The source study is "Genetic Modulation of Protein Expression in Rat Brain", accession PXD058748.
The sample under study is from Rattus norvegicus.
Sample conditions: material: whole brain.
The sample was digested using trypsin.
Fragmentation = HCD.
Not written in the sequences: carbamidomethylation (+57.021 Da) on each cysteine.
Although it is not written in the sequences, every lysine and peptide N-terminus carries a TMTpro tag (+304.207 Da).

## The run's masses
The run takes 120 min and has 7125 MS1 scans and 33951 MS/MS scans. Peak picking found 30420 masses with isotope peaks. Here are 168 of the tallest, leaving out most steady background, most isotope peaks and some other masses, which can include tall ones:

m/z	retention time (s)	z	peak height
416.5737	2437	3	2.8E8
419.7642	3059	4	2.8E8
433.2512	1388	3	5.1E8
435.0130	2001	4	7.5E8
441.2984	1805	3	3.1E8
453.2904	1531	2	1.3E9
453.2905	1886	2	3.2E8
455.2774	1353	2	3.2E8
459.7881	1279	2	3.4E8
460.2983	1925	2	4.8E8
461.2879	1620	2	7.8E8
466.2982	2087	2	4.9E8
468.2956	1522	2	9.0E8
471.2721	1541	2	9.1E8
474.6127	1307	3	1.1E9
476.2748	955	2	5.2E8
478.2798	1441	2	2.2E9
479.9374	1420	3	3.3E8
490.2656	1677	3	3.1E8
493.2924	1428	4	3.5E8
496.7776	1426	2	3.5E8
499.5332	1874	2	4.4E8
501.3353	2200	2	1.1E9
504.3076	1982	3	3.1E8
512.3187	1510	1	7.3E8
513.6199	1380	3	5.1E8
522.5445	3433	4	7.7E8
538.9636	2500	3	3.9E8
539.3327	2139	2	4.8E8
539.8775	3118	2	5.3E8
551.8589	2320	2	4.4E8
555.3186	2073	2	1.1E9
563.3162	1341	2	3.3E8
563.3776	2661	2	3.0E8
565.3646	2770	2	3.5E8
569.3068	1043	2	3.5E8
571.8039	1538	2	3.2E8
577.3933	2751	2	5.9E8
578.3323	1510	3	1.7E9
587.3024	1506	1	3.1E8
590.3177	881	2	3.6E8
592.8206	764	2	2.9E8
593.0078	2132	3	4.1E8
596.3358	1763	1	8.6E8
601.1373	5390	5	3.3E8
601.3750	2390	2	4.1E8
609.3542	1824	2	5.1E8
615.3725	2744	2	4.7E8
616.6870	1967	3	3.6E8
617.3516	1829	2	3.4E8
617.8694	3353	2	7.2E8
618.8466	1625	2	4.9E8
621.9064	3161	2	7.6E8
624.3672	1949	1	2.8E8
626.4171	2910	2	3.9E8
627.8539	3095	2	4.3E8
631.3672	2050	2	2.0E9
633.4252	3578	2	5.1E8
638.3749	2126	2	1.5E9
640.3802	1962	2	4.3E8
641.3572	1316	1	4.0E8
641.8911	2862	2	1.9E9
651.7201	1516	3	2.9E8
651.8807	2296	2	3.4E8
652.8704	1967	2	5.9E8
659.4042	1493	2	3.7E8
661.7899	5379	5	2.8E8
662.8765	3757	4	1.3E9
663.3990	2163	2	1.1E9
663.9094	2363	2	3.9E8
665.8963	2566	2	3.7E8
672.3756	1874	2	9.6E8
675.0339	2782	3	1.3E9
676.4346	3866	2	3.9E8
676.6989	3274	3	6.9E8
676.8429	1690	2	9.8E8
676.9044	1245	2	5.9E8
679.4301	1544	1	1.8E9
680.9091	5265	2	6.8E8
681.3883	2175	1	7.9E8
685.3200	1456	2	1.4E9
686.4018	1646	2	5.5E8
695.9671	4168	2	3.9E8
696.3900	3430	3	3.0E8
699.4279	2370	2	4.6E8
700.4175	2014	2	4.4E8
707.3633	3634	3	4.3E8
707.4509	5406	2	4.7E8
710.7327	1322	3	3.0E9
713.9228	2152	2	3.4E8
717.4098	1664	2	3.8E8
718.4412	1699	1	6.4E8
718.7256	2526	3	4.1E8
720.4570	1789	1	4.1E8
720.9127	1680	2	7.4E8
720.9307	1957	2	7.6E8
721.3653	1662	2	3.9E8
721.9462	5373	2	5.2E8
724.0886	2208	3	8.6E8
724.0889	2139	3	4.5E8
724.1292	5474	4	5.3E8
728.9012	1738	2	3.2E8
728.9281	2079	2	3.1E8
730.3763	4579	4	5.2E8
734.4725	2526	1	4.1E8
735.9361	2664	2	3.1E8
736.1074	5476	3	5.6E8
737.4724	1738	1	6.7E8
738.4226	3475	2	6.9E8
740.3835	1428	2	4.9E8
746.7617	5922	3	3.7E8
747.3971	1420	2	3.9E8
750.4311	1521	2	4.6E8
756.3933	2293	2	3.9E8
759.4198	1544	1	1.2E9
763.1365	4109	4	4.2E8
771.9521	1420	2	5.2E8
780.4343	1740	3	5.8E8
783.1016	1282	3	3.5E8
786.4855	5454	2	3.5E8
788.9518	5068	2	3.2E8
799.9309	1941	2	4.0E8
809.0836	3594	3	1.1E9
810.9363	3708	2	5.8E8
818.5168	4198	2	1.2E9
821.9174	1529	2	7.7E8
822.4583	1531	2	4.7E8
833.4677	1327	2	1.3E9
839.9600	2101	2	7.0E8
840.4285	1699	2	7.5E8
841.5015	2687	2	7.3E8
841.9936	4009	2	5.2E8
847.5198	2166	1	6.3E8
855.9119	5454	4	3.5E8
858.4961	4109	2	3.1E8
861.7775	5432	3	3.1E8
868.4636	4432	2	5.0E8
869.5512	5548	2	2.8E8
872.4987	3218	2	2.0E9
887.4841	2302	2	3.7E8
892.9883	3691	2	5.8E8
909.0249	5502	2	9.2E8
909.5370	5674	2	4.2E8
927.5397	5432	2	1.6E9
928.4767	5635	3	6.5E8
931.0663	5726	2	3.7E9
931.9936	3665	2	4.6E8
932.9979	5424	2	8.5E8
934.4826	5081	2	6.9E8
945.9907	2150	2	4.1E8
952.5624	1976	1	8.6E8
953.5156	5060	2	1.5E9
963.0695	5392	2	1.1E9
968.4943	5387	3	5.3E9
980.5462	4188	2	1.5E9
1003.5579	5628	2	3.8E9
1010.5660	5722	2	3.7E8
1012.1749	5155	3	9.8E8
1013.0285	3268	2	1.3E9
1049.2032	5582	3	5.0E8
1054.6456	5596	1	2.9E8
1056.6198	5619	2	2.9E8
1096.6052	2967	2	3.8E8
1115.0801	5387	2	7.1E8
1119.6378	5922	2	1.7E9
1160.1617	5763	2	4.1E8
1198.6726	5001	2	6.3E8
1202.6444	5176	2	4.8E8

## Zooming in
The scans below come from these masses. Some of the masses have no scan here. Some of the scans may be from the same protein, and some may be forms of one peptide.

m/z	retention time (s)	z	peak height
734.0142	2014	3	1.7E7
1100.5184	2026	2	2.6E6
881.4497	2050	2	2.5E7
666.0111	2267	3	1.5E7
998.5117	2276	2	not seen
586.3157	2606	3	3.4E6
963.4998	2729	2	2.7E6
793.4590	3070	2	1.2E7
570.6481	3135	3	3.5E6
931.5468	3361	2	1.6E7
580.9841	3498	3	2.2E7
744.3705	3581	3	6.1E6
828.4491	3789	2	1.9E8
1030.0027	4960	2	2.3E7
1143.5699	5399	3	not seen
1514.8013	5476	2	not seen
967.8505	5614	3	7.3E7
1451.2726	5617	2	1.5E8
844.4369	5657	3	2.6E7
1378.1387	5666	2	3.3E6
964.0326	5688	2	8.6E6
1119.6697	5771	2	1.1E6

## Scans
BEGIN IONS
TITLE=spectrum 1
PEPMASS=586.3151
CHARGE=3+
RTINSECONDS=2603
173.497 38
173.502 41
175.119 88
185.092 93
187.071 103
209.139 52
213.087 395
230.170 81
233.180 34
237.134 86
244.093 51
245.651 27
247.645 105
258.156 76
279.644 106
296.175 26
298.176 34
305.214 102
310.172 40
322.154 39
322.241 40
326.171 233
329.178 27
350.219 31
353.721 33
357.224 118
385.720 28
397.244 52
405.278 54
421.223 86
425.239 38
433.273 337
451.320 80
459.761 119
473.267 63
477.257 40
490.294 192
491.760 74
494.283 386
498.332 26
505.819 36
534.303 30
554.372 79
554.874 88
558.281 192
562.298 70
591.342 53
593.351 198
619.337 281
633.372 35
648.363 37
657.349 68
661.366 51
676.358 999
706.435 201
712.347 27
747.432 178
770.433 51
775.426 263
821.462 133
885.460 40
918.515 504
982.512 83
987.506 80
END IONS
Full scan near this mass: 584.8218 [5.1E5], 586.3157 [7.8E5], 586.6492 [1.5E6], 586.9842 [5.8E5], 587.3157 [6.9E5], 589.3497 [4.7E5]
Sequence: QGEGVPDLVHVM(+15.99)R
Chance of being right: 0.99
Source protein: Protein phosphatase 1A (Ppm1a, P20650)
Ions assigned: y1 175.119, internal PD-28 185.092, internal GE 187.071, internal VH-28 209.139, internal PD 213.087, internal VH 237.134, internal GEG 244.093, y4-64^2+ 247.645, y2-64 258.156, y4^2+ 279.644, cleaved tag 305.214, y2 322.154, internal PDL 326.171, y5^2+ 329.178, internal LVH 350.219, y6-64^2+ 353.721, y3-64 357.224, y6^2+ 385.720, a1 405.278, y3 421.223, internal VPDL 425.239, b1 433.273, y8-64^2+ 459.761, b2-17 473.267, b2 490.294, y8^2+ 491.760, y4-64 494.283, y4 558.281, internal PDLVH 562.298, a3 591.342, y5-64 593.351, b3 619.337, a4 648.363, y5 657.349, internal PDLVHV 661.366, b4 676.358, y6-64 706.435, a5 747.432, y6 770.433, b5 775.426, y7-64 821.462, y7 885.460, y8-64 918.515, y8 982.512, b7 987.506

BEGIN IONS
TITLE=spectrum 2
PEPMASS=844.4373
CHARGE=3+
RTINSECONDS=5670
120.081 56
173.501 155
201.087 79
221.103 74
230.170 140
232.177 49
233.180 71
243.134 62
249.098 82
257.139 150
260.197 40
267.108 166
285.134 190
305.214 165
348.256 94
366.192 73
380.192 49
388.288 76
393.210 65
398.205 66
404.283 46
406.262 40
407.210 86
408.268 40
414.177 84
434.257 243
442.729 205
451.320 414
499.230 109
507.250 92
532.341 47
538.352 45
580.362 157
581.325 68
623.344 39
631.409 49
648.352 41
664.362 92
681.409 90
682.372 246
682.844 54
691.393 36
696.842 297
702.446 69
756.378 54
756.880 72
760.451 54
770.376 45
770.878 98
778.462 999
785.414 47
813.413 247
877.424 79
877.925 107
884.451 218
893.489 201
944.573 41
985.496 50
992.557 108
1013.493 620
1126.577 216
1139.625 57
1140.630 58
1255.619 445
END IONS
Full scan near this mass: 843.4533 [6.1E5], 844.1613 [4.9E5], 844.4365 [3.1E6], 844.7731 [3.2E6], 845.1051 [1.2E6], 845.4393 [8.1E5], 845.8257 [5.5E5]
Sequence: EFTMAEIEHFVDPTEK
Chance of being right: 0.99
Source protein: Glycine--tRNA ligase (Gars1, Q5I0G4)
Ions assigned: imm. F 120.081, internal AE 201.087, internal EI 243.134, internal EH-18 249.098, internal HF-28 257.139, internal EH 267.108, internal HF 285.134, cleaved tag 305.214, internal IEH 380.192, a1 406.262, internal EHF 414.177, b1 434.257, y1 451.320, internal HFVD 499.230, y2 580.362, b2 581.325, b3-18 664.362, y3 681.409, b3 682.372, b9^2+ 696.842, y4-18 760.451, b10^2+ 770.376, y4 778.462, a4 785.414, b4 813.413, b12^2+ 877.424, b12^2+ isotope 877.925, b5 884.451, y5 893.489, a6 985.496, y6 992.557, b6 1013.493, b7 1126.577, y7 1139.625, y7 isotope 1140.630, b8 1255.619

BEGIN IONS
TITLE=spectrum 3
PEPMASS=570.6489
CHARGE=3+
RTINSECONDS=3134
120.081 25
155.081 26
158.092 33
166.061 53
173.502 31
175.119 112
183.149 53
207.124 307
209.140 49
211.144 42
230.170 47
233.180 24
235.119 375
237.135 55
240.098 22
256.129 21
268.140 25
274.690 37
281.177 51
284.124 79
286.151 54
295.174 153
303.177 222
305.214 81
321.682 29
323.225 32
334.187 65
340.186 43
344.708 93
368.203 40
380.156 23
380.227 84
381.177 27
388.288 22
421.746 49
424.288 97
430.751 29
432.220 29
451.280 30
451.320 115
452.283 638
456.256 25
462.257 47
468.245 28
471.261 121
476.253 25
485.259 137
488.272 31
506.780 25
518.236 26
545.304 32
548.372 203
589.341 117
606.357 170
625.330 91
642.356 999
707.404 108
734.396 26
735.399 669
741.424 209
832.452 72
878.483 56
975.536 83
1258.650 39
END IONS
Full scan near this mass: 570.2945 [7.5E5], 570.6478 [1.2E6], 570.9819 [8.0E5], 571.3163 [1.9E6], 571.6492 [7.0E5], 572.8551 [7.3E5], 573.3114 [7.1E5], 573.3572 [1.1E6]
Sequence: FPGEPHVPLEQR
Chance of being right: 0.99
Source protein: 5', 3'-nucleotidase, cytosolic (Nt5c, D3ZWR1)
Ions assigned: imm. F 120.081, internal PG 155.081, y1-17 158.092, y1 175.119, internal PL-28 183.149, internal PH-28 207.124, internal HV-28 209.140, internal PL 211.144, internal PH 235.119, internal HV 237.135, internal PGE 284.124, y2-17 286.151, y2 303.177, cleaved tag 305.214, y5^2+ 321.682, internal PHV 334.187, internal PLE 340.186, internal PGEP 381.177, a1 424.288, y3 432.220, b1 452.283, internal PLEQ 468.245, b6-18^2+ 476.253, b6^2+ 485.259, y8^2+ 488.272, internal PGEPH 518.236, y4 545.304, b3 606.357, y5-17 625.330, y5 642.356, a4 707.404, b4 735.399, y6 741.424, b5 832.452, y7 878.483, y8 975.536, y11 1258.650

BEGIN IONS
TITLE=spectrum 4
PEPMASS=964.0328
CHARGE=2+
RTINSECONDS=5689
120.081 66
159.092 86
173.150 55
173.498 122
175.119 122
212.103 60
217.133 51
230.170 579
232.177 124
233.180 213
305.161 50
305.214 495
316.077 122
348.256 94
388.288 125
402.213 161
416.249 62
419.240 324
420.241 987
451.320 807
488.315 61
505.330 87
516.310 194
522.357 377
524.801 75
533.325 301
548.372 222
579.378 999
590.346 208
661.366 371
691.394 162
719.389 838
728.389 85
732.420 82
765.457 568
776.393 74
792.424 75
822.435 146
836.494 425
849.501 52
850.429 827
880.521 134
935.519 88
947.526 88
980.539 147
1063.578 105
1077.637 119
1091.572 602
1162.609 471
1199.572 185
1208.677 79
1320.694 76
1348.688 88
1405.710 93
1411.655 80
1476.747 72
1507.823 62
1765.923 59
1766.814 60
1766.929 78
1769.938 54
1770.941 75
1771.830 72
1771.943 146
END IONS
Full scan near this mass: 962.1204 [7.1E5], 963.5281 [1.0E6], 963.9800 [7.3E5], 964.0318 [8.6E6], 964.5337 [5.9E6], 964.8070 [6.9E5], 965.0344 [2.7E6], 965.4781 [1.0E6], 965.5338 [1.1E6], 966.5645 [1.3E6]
Sequence: DLGEMLQAWGAK
Chance of being right: 0.99
Source protein: Coiled-coil domain-containing protein 22 (Ccdc22, P86182)
Ions assigned: imm. W 159.092, cleaved tag 305.214, b1 420.241, y1 451.320, a2 505.330, y2 522.357, b2 533.325, y3 579.378, b3 590.346, a4 691.394, b4 719.389, y4 765.457, a5 822.435, y5 836.494, b5 850.429, y6-17 947.526, a7 1063.578, y7 1077.637, b7 1091.572, b8 1162.609, y8 1208.677, y9-17 1320.694, b9 1348.688, b10 1405.710, b11 1476.747, y11 1507.823

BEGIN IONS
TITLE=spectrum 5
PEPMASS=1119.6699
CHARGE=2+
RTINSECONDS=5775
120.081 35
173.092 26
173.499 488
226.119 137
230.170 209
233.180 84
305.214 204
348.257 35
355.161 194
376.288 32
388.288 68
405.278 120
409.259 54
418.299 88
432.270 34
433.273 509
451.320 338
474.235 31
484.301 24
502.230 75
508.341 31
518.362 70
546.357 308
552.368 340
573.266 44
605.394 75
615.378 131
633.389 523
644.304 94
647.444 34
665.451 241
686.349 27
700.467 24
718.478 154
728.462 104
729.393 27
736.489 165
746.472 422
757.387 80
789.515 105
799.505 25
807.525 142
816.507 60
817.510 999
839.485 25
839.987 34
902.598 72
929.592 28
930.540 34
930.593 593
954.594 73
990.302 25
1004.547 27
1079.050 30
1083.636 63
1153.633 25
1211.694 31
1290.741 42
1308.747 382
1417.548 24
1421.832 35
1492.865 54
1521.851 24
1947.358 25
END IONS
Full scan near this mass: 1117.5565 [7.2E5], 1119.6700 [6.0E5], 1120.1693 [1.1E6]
Sequence: QLSIALPQEFAALTK
Chance of being right: 0.99
Source protein: Liprin-alpha-3 (Ppfia3, Q91Z79)
Ions assigned: imm. F 120.081, internal PQ 226.119, cleaved tag 305.214, internal PQE 355.161, a1 405.278, b1 433.273, y1 451.320, internal PQEF 502.230, a2 518.362, b2 546.357, y2 552.368, internal PQEFA 573.266, a3 605.394, b3-18 615.378, b3 633.389, internal PQEFAA 644.304, y3-18 647.444, y3 665.451, y4-18 718.478, b4-18 728.462, y4 736.489, b4 746.472, y5-18 789.515, b5-18 799.505, y5 807.525, b5 817.510, a6 902.598, b6 930.593, y6 954.594, y7 1083.636, y8 1211.694, y9-18 1290.741, y9 1308.747, y10 1421.832, y11 1492.865

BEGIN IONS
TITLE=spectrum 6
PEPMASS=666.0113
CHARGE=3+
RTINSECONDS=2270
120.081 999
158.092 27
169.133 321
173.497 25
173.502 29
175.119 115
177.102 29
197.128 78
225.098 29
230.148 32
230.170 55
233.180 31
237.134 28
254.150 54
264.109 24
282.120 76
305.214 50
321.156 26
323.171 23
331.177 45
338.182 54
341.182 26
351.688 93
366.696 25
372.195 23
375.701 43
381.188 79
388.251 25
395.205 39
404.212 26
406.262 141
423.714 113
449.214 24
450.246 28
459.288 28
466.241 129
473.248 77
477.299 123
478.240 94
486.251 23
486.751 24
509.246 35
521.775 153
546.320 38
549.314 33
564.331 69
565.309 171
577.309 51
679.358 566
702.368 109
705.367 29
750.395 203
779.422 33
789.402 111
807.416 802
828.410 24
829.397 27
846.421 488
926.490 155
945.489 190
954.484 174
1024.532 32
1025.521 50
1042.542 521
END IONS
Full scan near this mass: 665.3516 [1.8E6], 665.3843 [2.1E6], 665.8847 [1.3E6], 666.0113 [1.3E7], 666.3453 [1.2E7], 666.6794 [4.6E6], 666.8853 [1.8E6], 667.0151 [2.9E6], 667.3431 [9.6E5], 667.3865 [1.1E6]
Sequence: TASDAGFPVGSHVQYR
Chance of being right: 0.99
Source protein: Seizure 6-like protein 2 (Sez6l2, A6I9J3)
Ions assigned: imm. F 120.081, y1-17 158.092, internal PV-28 169.133, y1 175.119, internal PV 197.128, internal SH 225.098, internal HV 237.134, internal PVG 254.150, internal GSH-18 264.109, internal GSH 282.120, cleaved tag 305.214, y2-17 321.156, y2 338.182, internal PVGS 341.182, y5^2+ 351.688, internal VGSH 381.188, y6^2+ 395.205, b1 406.262, y7^2+ 423.714, y3-17 449.214, b2-18 459.288, y3 466.241, y8^2+ 473.248, b2 477.299, y13^3+ 478.240, y9^2+ 521.775, b3-18 546.320, b3 564.331, y4 565.309, internal PVGSHV 577.309, b4 679.358, y5 702.368, b5 750.395, a6 779.422, y6 789.402, b6 807.416, y7-18 828.410, y7-17 829.397, y7 846.421, a7 926.490, y8 945.489, b7 954.484, y9-18 1024.532, y9-17 1025.521, y9 1042.542

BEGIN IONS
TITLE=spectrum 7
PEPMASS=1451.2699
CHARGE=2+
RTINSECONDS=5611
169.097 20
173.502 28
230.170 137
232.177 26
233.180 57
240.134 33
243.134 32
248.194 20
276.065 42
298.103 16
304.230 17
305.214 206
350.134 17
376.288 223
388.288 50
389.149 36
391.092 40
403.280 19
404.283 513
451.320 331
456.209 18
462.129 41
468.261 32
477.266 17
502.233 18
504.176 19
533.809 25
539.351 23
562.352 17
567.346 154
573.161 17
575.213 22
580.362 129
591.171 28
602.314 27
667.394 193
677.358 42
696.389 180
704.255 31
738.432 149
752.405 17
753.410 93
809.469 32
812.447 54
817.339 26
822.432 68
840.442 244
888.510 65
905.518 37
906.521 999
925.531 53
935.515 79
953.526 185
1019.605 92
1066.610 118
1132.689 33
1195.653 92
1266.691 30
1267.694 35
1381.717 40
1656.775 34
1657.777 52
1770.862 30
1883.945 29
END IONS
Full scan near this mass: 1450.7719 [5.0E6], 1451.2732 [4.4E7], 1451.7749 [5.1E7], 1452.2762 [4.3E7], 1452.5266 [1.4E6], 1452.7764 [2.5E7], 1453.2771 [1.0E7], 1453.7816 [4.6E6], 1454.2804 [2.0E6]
Sequence: VYEGSILEADCDILIPAASEK
Chance of being right: 0.99
Source protein: Glutamate dehydrogenase 1, mitochondrial (Glud1, P10860)
Ions assigned: internal PA 169.097, internal PAA 240.134, internal LE 243.134, internal DC 276.065, cleaved tag 305.214, internal YEG 350.134, a1 376.288, internal CDI 389.149, internal DCD 391.092, b1 404.283, y1 451.320, internal PAASE 456.209, internal ADCD 462.129, internal CDIL 502.233, internal DCDI 504.176, a2 539.351, y2-18 562.352, b2 567.346, y2 580.362, y3 667.394, b3 696.389, y4 738.432, y11-17^2+ 752.405, b4 753.410, y5 809.469, a5 812.447, b5-18 822.432, b5 840.442, y6-18 888.510, y6 906.521, a6 925.531, b6-18 935.515, b6 953.526, y7 1019.605, b7 1066.610, y8 1132.689, b8 1195.653, b9 1266.691, b9 isotope 1267.694, b10 1381.717, b12 1656.775, b12 isotope 1657.777

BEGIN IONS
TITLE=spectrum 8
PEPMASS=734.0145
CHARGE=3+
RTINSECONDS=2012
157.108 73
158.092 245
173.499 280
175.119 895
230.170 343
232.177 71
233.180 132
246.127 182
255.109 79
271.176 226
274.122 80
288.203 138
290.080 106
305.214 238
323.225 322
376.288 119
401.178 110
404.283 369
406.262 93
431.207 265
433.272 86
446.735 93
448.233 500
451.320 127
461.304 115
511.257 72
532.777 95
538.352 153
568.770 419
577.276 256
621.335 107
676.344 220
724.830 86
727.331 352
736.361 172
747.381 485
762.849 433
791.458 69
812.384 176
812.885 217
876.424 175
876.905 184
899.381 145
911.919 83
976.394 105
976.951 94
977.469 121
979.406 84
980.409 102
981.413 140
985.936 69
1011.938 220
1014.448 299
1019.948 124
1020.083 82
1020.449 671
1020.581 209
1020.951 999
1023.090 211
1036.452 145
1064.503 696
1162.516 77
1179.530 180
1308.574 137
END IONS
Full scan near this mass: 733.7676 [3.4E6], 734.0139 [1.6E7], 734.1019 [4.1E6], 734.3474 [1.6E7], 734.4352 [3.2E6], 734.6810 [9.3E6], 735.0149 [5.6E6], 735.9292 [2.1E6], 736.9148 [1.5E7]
Sequence: VGCDREDSTEAVECLR
Chance of being right: 0.99
Source protein: Neuroligin-2 (Nlgn2, Q62888)
Ions assigned: y1-18 157.108, y1-17 158.092, y1 175.119, internal CL-28 246.127, y2-17 271.176, internal CL 274.122, y2 288.203, internal EC 290.080, cleaved tag 305.214, a1 376.288, internal DRE 401.178, b1 404.283, y3-17 431.207, b5^2+ 446.735, y3 448.233, b2 461.304, b6^2+ 511.257, b7^2+ 568.770, y4 577.276, b3 621.335, y5 676.344, b10^2+ 727.331, b4 736.361, y6 747.381, b11^2+ 762.849, b12^2+ 812.384, b12^2+ isotope 812.885, y7 876.424, b13^2+ 876.905, y8 977.469, y9 1064.503, y10 1179.530, y11 1308.574

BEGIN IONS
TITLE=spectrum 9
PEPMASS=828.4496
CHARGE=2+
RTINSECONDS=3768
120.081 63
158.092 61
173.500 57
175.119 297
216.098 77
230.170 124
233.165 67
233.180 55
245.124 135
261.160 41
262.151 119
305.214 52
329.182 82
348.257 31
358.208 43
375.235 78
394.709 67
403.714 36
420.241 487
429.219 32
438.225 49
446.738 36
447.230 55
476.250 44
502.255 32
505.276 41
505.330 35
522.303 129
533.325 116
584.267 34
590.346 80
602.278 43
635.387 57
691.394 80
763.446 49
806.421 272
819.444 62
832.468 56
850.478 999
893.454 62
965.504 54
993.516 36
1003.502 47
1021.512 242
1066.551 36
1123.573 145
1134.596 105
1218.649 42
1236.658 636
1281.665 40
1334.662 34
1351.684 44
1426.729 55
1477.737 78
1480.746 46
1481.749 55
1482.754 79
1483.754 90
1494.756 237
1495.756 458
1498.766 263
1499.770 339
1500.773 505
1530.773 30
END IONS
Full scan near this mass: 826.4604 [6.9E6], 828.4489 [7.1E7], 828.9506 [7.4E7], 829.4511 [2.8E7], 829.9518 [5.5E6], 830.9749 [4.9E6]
Sequence: DLGTDSQIFISR
Chance of being right: 0.99
Source protein: Rab GDP dissociation inhibitor beta (Gdi2, P50399)
Ions assigned: imm. F 120.081, y1-17 158.092, y1 175.119, internal SQ 216.098, internal IF-28 233.165, y2-17 245.124, internal IF 261.160, y2 262.151, cleaved tag 305.214, internal SQI 329.182, y3-17 358.208, y3 375.235, b1 420.241, internal SQIF 476.250, y4-17 505.276, a2 505.330, y4 522.303, b2 533.325, b3 590.346, y5 635.387, b4 691.394, y6 763.446, b5 806.421, prec-18^2+ 819.444, y7-18 832.468, y7 850.478, b6 893.454, y8 965.504, a7 993.516, b7-18 1003.502, b7 1021.512, y9 1066.551, y10 1123.573, b8 1134.596, y11-18 1218.649, y11 1236.658, b9 1281.665

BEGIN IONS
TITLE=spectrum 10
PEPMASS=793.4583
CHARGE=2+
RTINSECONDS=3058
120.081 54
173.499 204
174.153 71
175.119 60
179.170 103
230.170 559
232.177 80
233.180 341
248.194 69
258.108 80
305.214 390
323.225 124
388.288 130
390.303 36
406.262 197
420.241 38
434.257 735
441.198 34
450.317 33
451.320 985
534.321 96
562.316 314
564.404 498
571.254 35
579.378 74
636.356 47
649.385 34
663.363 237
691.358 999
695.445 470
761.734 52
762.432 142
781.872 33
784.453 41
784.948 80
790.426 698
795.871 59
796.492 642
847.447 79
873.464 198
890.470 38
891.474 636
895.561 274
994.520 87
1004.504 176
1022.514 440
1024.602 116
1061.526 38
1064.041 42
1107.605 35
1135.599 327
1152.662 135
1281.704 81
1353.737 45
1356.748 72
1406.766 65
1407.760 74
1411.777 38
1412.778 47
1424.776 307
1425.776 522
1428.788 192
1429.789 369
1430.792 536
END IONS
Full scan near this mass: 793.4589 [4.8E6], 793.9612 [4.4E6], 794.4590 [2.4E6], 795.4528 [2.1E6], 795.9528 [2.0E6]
Sequence: EQEVTMLK
Chance of being right: 0.99
Source protein: Myosin heavy chain 11 (Myh11, A0A8I5ZNN9)
Ions assigned: internal QE 258.108, cleaved tag 305.214, a1 406.262, b1 434.257, y1 451.320, a2 534.321, b2 562.316, y2 564.404, a3 663.363, b3 691.358, y3 695.445, a4 762.432, prec-18^2+ 784.453, prec-17^2+ 784.948, b4 790.426, y4 796.492, b5-18 873.464, b5 891.474, y5 895.561, a6 994.520, b6-18 1004.504, b6 1022.514, y6 1024.602, a7 1107.605, b7 1135.599, y7 1152.662

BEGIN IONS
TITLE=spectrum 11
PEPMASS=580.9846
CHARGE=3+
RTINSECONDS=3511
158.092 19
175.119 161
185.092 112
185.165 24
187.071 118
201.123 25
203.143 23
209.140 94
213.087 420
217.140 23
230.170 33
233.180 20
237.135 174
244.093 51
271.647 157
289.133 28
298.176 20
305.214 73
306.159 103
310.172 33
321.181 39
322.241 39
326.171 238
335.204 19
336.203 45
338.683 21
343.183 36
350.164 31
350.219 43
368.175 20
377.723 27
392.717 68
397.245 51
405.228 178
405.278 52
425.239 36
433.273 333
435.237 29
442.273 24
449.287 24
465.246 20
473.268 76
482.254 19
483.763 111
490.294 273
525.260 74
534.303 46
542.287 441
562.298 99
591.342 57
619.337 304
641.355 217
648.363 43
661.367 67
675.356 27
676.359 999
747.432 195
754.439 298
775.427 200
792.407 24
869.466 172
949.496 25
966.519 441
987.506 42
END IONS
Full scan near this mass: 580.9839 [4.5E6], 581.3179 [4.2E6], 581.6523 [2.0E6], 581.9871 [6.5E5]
Relative to scan 1, the neutral mass is about 15.99 Da lighter. The peaks in common include that scan's b1, b2, b3, b4, b5, b7 and y1. Moved by the same mass, divided by the ion's charge: that scan's y2 to 306.159, y3 to 405.228, y4 to 542.287, y4^2+ to 271.647, y5 to 641.355.
Sequence: QGEGVPDLVHVMR
Chance of being right: 0.99
Source protein: Protein phosphatase 1A (Ppm1a, P20650)
Ions assigned: y1-17 158.092, y1 175.119, internal PD-28 185.092, internal GE 187.071, internal VH-28 209.140, internal PD 213.087, internal VH 237.135, internal GEG 244.093, y4^2+ 271.647, y2-17 289.133, cleaved tag 305.214, y2 306.159, y5^2+ 321.181, internal PDL 326.171, internal VHV 336.203, internal LVH 350.219, internal HVM 368.175, y6^2+ 377.723, y3 405.228, a1 405.278, internal VPDL 425.239, b1 433.273, y7^2+ 435.237, internal LVHV 449.287, internal DLVH 465.246, b2-17 473.268, y8^2+ 483.763, b2 490.294, y4-17 525.260, y4 542.287, internal PDLVH 562.298, a3 591.342, b3 619.337, y5 641.355, a4 648.363, internal PDLVHV 661.367, b4 676.359, a5 747.432, y6 754.439, b5 775.427, y7 869.466, y8-17 949.496, y8 966.519, b7 987.506

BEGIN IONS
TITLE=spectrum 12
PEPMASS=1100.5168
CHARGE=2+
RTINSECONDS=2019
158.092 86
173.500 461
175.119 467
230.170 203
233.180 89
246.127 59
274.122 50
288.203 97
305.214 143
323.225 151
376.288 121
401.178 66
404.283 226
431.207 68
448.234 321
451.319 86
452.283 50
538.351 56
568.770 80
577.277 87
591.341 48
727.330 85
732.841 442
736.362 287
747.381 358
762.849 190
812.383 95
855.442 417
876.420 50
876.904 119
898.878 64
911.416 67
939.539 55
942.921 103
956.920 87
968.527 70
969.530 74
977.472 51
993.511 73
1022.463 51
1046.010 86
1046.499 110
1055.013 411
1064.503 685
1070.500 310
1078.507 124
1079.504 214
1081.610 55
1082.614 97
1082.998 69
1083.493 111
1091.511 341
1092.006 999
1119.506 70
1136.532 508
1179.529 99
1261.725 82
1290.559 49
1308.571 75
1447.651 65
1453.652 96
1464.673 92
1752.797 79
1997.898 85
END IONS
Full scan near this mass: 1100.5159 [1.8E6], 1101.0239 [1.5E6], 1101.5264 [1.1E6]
The same neutral mass as scan 8, in a different charge state and at about the same time. Shared peaks include scan 8's y3, y4, y6, y7, y8, y9, y10 and y11.
Sequence: VGCDREDSTEAVECLR
Chance of being right: 0.99
Source protein: Neuroligin-2 (Nlgn2, Q62888)
Ions assigned: y1-17 158.092, y1 175.119, internal CL-28 246.127, internal CL 274.122, y2 288.203, cleaved tag 305.214, a1 376.288, internal DRE 401.178, b1 404.283, y3-17 431.207, y3 448.234, y4 577.277, b10^2+ 727.330, y12^2+ 732.841, b4 736.362, y6 747.381, b11^2+ 762.849, b12^2+ 812.383, y7 876.420, b13^2+ 876.904, y15^2+ 898.878, b14^2+ 956.920, y8 977.472, y9-18 1046.499, y9 1064.503, prec-18^2+ 1091.511, prec-17^2+ 1092.006, b7-17 1119.506, b7 1136.532, y10 1179.529, y11-18 1290.559, y11 1308.571, y12-17 1447.651, b10 1453.652, y12 1464.673, b13 1752.797

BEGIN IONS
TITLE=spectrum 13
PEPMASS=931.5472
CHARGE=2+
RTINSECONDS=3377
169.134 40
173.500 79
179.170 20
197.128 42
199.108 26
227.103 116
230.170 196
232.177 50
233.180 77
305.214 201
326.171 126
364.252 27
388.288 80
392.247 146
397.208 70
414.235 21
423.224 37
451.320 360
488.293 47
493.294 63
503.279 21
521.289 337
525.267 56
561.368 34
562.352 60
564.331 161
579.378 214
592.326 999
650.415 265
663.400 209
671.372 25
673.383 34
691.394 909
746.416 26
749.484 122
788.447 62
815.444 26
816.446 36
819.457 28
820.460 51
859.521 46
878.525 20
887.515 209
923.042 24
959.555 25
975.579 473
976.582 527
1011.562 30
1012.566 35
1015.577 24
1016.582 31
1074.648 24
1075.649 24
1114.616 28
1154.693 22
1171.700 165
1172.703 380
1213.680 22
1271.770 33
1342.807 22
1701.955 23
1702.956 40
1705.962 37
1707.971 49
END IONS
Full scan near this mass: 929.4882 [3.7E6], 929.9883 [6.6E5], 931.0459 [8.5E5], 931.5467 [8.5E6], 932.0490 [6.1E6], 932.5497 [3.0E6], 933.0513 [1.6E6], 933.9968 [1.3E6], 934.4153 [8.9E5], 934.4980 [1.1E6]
Sequence: SEAVPVPEVAQK
Chance of being right: 0.99
Source protein: Neurabin-1 (Ppp1r9a, O35867)
Ions assigned: internal VP-28 169.134, internal VP 197.128, internal PE-28 199.108, internal PE 227.103, cleaved tag 305.214, internal VPE 326.171, a1 364.252, b1 392.247, internal EAVP 397.208, internal PVPE 423.224, y1 451.320, y6^2+ 488.293, a2 493.294, b2-18 503.279, b2 521.289, internal PEVAQ 525.267, y2-18 561.368, y2-17 562.352, a3 564.331, y2 579.378, b3 592.326, y3 650.415, a4 663.400, b4-18 673.383, b4 691.394, y4 749.484, b5 788.447, a6 859.521, y5 878.525, b6 887.515, prec-17^2+ 923.042, y6 975.579, y6 isotope 976.582, y7 1074.648, y7 isotope 1075.649, y8 1171.700

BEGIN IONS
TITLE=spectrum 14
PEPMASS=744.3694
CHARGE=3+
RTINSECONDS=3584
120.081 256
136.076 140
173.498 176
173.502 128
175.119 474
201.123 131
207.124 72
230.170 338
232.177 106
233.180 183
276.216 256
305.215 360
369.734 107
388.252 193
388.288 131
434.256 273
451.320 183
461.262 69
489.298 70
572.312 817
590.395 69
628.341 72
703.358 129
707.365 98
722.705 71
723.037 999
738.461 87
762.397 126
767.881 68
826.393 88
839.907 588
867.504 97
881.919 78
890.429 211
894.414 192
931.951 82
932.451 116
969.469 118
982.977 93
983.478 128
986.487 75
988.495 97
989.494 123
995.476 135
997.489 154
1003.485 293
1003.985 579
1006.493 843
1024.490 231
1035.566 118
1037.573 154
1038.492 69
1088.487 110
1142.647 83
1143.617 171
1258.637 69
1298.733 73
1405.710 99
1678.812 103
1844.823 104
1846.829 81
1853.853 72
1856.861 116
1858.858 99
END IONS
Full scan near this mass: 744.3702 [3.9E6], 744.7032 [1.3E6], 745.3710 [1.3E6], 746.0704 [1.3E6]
Sequence: M(+15.99)TGSEFDFEEMKR
Chance of being right: 0.99
Source protein: Rab GDP dissociation inhibitor beta (Gdi2, P50399)
Ions assigned: imm. F 120.081, y1 175.119, cleaved tag 305.215, y3^2+ 369.734, y4^2+ 434.256, b2-64 489.298, y6^2+ 572.312, y2-17 590.395, y8^2+ 703.358, prec-64^3+ 723.037, y3 738.461, b5-64 762.397, y9^2+ 767.881, b5 826.393, y11^2+ 839.907, y4 867.504, y12-17^2+ 881.919, y12^2+ 890.429, b7-64 1024.490, b7 1088.487, y6 1143.617, y7 1258.637, y8 1405.710, y11 1678.812

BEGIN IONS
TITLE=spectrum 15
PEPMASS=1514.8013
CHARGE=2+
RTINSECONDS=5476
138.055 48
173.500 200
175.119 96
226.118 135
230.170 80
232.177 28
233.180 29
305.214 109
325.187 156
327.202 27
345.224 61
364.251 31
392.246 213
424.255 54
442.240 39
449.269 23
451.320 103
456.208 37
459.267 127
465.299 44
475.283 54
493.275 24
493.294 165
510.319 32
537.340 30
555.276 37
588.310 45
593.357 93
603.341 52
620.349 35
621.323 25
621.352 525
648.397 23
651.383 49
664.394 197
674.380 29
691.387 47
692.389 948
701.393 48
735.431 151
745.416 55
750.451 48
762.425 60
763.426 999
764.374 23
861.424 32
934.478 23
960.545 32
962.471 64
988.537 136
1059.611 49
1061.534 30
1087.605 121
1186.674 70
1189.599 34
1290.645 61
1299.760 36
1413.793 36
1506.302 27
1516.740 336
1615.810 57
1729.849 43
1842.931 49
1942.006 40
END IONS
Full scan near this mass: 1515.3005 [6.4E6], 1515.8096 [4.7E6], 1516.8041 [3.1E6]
Sequence: STQAAPQVVLNVPETQVTCLENGLR
Chance of being right: 0.99
Source protein: Mitochondrial-processing peptidase subunit beta (Pmpcb, Q03346)
Ions assigned: y1 175.119, internal PQ 226.118, cleaved tag 305.214, internal PQV 325.187, internal QVV 327.202, y3 345.224, a1 364.251, b1 392.246, internal PQVV 424.255, y4-17 442.240, internal PETQ 456.208, y4 459.267, a2 465.299, b2-18 475.283, b2 493.294, internal PQVVL 537.340, internal PETQV 555.276, y5 588.310, a3 593.357, b3-18 603.341, b3 621.352, internal PQVVLN 651.383, a4 664.394, b4-18 674.380, b4 692.389, y6 701.393, a5 735.431, b5-18 745.416, b5 763.426, y7 861.424, a7 960.545, y8 962.471, b7 988.537, a8 1059.611, y9 1061.534, b8 1087.605, b9 1186.674, y10 1189.599, y11 1290.645, b10 1299.760, b11 1413.793, prec-17^2+ 1506.302, y13 1516.740, y14 1615.810, y15 1729.849, y16 1842.931, y17 1942.006

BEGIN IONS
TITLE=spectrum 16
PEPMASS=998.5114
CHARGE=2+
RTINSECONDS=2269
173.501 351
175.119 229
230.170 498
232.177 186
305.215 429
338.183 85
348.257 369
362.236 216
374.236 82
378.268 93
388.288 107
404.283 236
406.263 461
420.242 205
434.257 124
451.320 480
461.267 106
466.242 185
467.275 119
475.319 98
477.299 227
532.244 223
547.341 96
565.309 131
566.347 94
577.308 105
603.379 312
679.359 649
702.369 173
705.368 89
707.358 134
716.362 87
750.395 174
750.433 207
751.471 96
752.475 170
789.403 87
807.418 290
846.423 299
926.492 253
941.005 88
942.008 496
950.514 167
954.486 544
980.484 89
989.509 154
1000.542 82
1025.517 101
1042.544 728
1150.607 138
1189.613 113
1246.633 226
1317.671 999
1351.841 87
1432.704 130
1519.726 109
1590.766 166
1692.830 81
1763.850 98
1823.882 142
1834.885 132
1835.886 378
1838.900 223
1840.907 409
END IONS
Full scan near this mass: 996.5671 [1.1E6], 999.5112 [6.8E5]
Same neutral mass as scan 6, in a different charge state and at about the same time. Shared peaks include scan 6's y1, y2, y3, y4, y5, y6, y7 and y9.
Sequence: TASDAGFPVGSHVQYR
Chance of being right: 0.99
Source protein: Seizure 6-like protein 2 (Sez6l2, A6I9J3)
Ions assigned: y1 175.119, cleaved tag 305.215, y2 338.183, a1 378.268, b1 406.263, y3 466.242, b2 477.299, y4 565.309, internal PVGSHV 577.308, b4 679.359, y5 702.369, b12-18^2+ 707.358, b12^2+ 716.362, b5 750.395, y6 789.403, b6 807.418, y7 846.423, a7 926.492, b7 954.486, prec-18^2+ 989.509, y9-17 1025.517, y9 1042.544, b9 1150.607, y10 1189.613, y11 1246.633, y12 1317.671, y13 1432.704, y14 1519.726, y15 1590.766

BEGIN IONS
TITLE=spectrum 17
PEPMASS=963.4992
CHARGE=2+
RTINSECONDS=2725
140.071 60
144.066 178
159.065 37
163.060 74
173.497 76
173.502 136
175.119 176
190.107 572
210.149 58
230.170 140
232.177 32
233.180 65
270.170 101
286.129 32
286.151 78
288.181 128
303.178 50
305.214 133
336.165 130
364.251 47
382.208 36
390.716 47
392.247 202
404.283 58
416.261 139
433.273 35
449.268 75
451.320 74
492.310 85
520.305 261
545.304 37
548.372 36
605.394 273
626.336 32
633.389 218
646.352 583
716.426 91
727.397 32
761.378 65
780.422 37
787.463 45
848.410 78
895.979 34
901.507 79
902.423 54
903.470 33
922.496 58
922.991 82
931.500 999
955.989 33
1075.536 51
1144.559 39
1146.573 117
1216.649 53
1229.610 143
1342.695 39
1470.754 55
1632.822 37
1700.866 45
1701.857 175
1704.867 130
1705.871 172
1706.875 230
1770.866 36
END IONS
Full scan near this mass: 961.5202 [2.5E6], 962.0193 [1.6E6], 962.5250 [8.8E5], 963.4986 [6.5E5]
Sequence: SGAIM(+15.99)ANLSDTEIQR
Chance of being right: 0.99
Source protein: Liprin-alpha-3 (Ppfia3, Q91Z79)
Ions assigned: y1 175.119, y2-17 286.151, y2 303.178, cleaved tag 305.214, a1 364.251, b1 392.247, y3 416.261, b2 449.268, a3 492.310, b3 520.305, y4 545.304, a4 605.394, b4 633.389, y5 646.352, b5-64 716.426, y6 761.378, b5 780.422, b6-64 787.463, y7 848.410, b7-64 901.507, prec-64^2+ 931.500, y9 1075.536, y10 1146.573, b10-64 1216.649, y11-64 1229.610, y12-64 1342.695, y14-64 1470.754

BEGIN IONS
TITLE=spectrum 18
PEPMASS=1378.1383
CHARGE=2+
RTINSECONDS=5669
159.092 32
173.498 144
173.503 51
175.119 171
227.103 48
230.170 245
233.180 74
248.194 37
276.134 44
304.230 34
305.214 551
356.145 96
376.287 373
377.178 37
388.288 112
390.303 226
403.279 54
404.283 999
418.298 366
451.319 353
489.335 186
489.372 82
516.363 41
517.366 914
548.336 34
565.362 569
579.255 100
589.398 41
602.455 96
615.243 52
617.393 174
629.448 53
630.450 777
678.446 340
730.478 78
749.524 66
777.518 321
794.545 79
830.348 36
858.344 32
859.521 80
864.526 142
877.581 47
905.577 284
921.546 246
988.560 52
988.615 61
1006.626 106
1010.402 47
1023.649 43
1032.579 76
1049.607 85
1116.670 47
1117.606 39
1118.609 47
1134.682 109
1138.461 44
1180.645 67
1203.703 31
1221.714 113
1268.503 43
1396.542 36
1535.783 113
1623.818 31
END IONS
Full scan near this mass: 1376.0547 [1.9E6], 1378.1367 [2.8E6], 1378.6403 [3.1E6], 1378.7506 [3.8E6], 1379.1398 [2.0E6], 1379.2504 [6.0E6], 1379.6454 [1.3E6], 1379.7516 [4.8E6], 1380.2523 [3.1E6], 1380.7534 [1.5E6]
Sequence: IAQLEEELEEEQGNMEAMSDR
Chance of being right: 0.99
Source protein: Myosin heavy chain 11 (Myh11, A0A8I5ZNN9)
Ions assigned: y1 175.119, cleaved tag 305.214, y3 377.178, a1 390.303, b1 418.298, b2 489.335, y5 579.255, a3 589.398, b3 617.393, b4 730.478, b5 859.521, b6 988.560, y9 1010.402, b7 1117.606, b7 isotope 1118.609, y10 1138.461, y12 1396.542

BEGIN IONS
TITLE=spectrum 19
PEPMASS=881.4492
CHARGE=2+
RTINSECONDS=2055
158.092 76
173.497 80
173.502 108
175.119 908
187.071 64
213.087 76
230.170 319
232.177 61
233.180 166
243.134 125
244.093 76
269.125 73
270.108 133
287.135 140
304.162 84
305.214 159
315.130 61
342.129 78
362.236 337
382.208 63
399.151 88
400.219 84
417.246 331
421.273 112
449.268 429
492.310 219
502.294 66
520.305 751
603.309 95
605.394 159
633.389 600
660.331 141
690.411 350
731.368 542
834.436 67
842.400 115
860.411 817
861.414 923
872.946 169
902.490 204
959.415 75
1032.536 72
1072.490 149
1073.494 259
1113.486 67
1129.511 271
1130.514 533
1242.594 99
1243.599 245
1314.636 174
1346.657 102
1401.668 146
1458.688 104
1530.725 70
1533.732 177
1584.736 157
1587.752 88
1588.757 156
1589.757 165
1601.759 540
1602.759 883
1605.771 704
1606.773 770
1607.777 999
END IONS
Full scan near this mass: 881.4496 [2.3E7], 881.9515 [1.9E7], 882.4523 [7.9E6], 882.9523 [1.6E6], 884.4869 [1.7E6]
Sequence: GSALGPDEAGGELER
Chance of being right: 0.99
Source protein: a variant or close relative of Liprin-alpha-3 (Ppfia3, Q91Z79)
Ions assigned: y1-17 158.092, y1 175.119, internal GE 187.071, internal PD 213.087, internal EL 243.134, internal GGE 244.093, internal GPD 270.108, y2-17 287.135, y2 304.162, cleaved tag 305.214, internal EAGG 315.130, internal PDE 342.129, b1 362.236, internal GPDE 399.151, y3-17 400.219, y3 417.246, a2 421.273, b2 449.268, a3 492.310, b3-18 502.294, b3 520.305, y5 603.309, a4 605.394, b4 633.389, y6 660.331, b5 690.411, y7 731.368, y8-18 842.400, y8 860.411, b7 902.490, y10 1072.490, y11 1129.511, y12 1242.594

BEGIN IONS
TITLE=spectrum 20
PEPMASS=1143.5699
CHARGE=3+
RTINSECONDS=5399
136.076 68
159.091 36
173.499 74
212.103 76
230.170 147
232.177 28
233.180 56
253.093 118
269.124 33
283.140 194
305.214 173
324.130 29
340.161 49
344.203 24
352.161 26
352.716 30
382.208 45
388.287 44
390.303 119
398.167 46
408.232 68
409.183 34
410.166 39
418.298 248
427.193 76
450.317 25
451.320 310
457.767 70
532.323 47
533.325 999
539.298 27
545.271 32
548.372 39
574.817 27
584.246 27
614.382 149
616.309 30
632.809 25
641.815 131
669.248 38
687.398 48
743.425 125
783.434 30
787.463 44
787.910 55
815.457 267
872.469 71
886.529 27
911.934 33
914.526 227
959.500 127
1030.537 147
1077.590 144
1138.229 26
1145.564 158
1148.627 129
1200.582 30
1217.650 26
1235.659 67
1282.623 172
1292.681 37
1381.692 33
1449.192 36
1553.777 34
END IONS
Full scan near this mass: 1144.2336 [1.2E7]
Sequence: LDPGQVYASGPNAWDTAVHDASEEYK
Chance of being right: 0.99
Source protein: Transmembrane protein 222 (Tmem222, A0A8I6AIW6)
Ions assigned: imm. Y 136.076, imm. W 159.091, internal PN 212.103, internal HD 253.093, internal GPN 269.124, internal PGQ 283.140, cleaved tag 305.214, internal HDA 324.130, internal GPNA 340.161, internal VHD 352.161, internal PGQV 382.208, a1 390.303, internal DPGQ 398.167, b1 418.298, y1 451.320, b2 533.325, internal PGQVY 545.271, internal PNAWD 584.246, y2 614.382, internal PGQVYA 616.309, y8-18^2+ 632.809, y8^2+ 641.815, b4 687.398, y3 743.425, a5 787.463, b5 815.457, y4 872.469, a6 886.529, b6 914.526, y5 959.500, y6 1030.537, b7 1077.590, y7 1145.564, b8 1148.627, b9-18 1217.650, b9 1235.659, y8 1282.623, b10 1292.681, y9 1381.692, y11 1553.777

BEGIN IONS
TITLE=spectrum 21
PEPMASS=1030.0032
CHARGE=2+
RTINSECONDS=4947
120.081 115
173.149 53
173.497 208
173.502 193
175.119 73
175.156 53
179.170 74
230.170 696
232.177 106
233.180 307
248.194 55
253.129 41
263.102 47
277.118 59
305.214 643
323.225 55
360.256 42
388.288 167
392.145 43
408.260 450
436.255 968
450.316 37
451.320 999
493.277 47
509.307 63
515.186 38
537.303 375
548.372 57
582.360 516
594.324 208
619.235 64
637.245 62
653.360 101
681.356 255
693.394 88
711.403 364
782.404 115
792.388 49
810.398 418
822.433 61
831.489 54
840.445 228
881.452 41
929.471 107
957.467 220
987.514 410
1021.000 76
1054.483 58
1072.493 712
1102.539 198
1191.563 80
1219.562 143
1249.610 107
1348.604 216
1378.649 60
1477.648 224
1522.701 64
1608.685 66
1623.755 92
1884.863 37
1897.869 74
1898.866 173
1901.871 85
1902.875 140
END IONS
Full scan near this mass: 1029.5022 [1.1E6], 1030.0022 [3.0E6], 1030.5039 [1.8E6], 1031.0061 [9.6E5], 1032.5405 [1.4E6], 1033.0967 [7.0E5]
Sequence: MTGSEFDFEEMK
Chance of being right: 0.99
Source protein: Rab GDP dissociation inhibitor beta (Gdi2, P50399)
Ions assigned: imm. F 120.081, internal FD 263.102, internal EF 277.118, cleaved tag 305.214, internal EFD 392.145, a1 408.260, b1 436.255, y1 451.320, a2 509.307, b2 537.303, y2 582.360, b3 594.324, a4 653.360, b4 681.356, y3-18 693.394, y3 711.403, a5 782.404, b5-18 792.388, b5 810.398, y4-18 822.433, y4 840.445, a6 929.471, b6 957.467, y5 987.514, prec-18^2+ 1021.000, b7-18 1054.483, b7 1072.493, y6 1102.539, a8 1191.563, b8 1219.562, y7 1249.610, b9 1348.604, y8 1378.649, b10 1477.648, y10 1522.701, b11 1608.685, y11 1623.755

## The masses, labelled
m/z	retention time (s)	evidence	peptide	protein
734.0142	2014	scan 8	VGCDREDSTEAVECLR	Nlgn2
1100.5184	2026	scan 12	VGCDREDSTEAVECLR	Nlgn2
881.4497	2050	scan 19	GSALGPDEAGGELER	a variant or close relative of Ppfia3
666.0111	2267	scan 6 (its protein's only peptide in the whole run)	TASDAGFPVGSHVQYR	Sez6l2 (rests on one peptide)
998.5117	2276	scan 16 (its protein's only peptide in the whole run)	TASDAGFPVGSHVQYR	Sez6l2 (rests on one peptide)
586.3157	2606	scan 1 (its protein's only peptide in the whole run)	QGEGVPDLVHVM(+15.99)R	Ppm1a (rests on one peptide)
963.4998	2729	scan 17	SGAIM(+15.99)ANLSDTEIQR	Ppfia3
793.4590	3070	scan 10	EQEVTMLK	Myh11
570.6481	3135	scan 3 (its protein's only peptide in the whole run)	FPGEPHVPLEQR	Nt5c (rests on one peptide)
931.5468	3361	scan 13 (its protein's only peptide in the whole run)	SEAVPVPEVAQK	Ppp1r9a (rests on one peptide)
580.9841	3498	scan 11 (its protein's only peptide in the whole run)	QGEGVPDLVHVMR	Ppm1a (rests on one peptide)
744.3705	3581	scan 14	M(+15.99)TGSEFDFEEMKR	Gdi2
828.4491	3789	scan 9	DLGTDSQIFISR	Gdi2
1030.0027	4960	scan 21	MTGSEFDFEEMK	Gdi2
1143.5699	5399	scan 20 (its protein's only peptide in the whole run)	LDPGQVYASGPNAWDTAVHDASEEYK	Tmem222 (rests on one peptide)
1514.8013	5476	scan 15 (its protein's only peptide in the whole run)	STQAAPQVVLNVPETQVTCLENGLR	Pmpcb (rests on one peptide)
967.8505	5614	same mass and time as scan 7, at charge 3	VYEGSILEADCDILIPAASEK	Glud1
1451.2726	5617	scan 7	VYEGSILEADCDILIPAASEK	Glud1
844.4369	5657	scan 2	EFTMAEIEHFVDPTEK	Gars1
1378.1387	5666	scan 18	IAQLEEELEEEQGNMEAMSDR	Myh11
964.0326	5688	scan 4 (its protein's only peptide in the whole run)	DLGEMLQAWGAK	Ccdc22 (rests on one peptide)
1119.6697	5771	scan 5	QLSIALPQEFAALTK	Ppfia3

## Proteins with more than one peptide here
- Scans 5, 17 and 19: 3 peptides of Liprin-alpha-3 (Ppfia3, Q91Z79) or of its close relatives.
- Scans 9, 14 and 21: 3 peptides of Rab GDP dissociation inhibitor beta (Gdi2, P50399). These scans cover residues 391-402 and 424-436 of its 445 residues.
- Scans 10 and 18: 2 peptides of Myosin heavy chain 11 (Myh11, A0A8I5ZNN9). These scans cover residues 1180-1187 and 1745-1765 of its 1980 residues.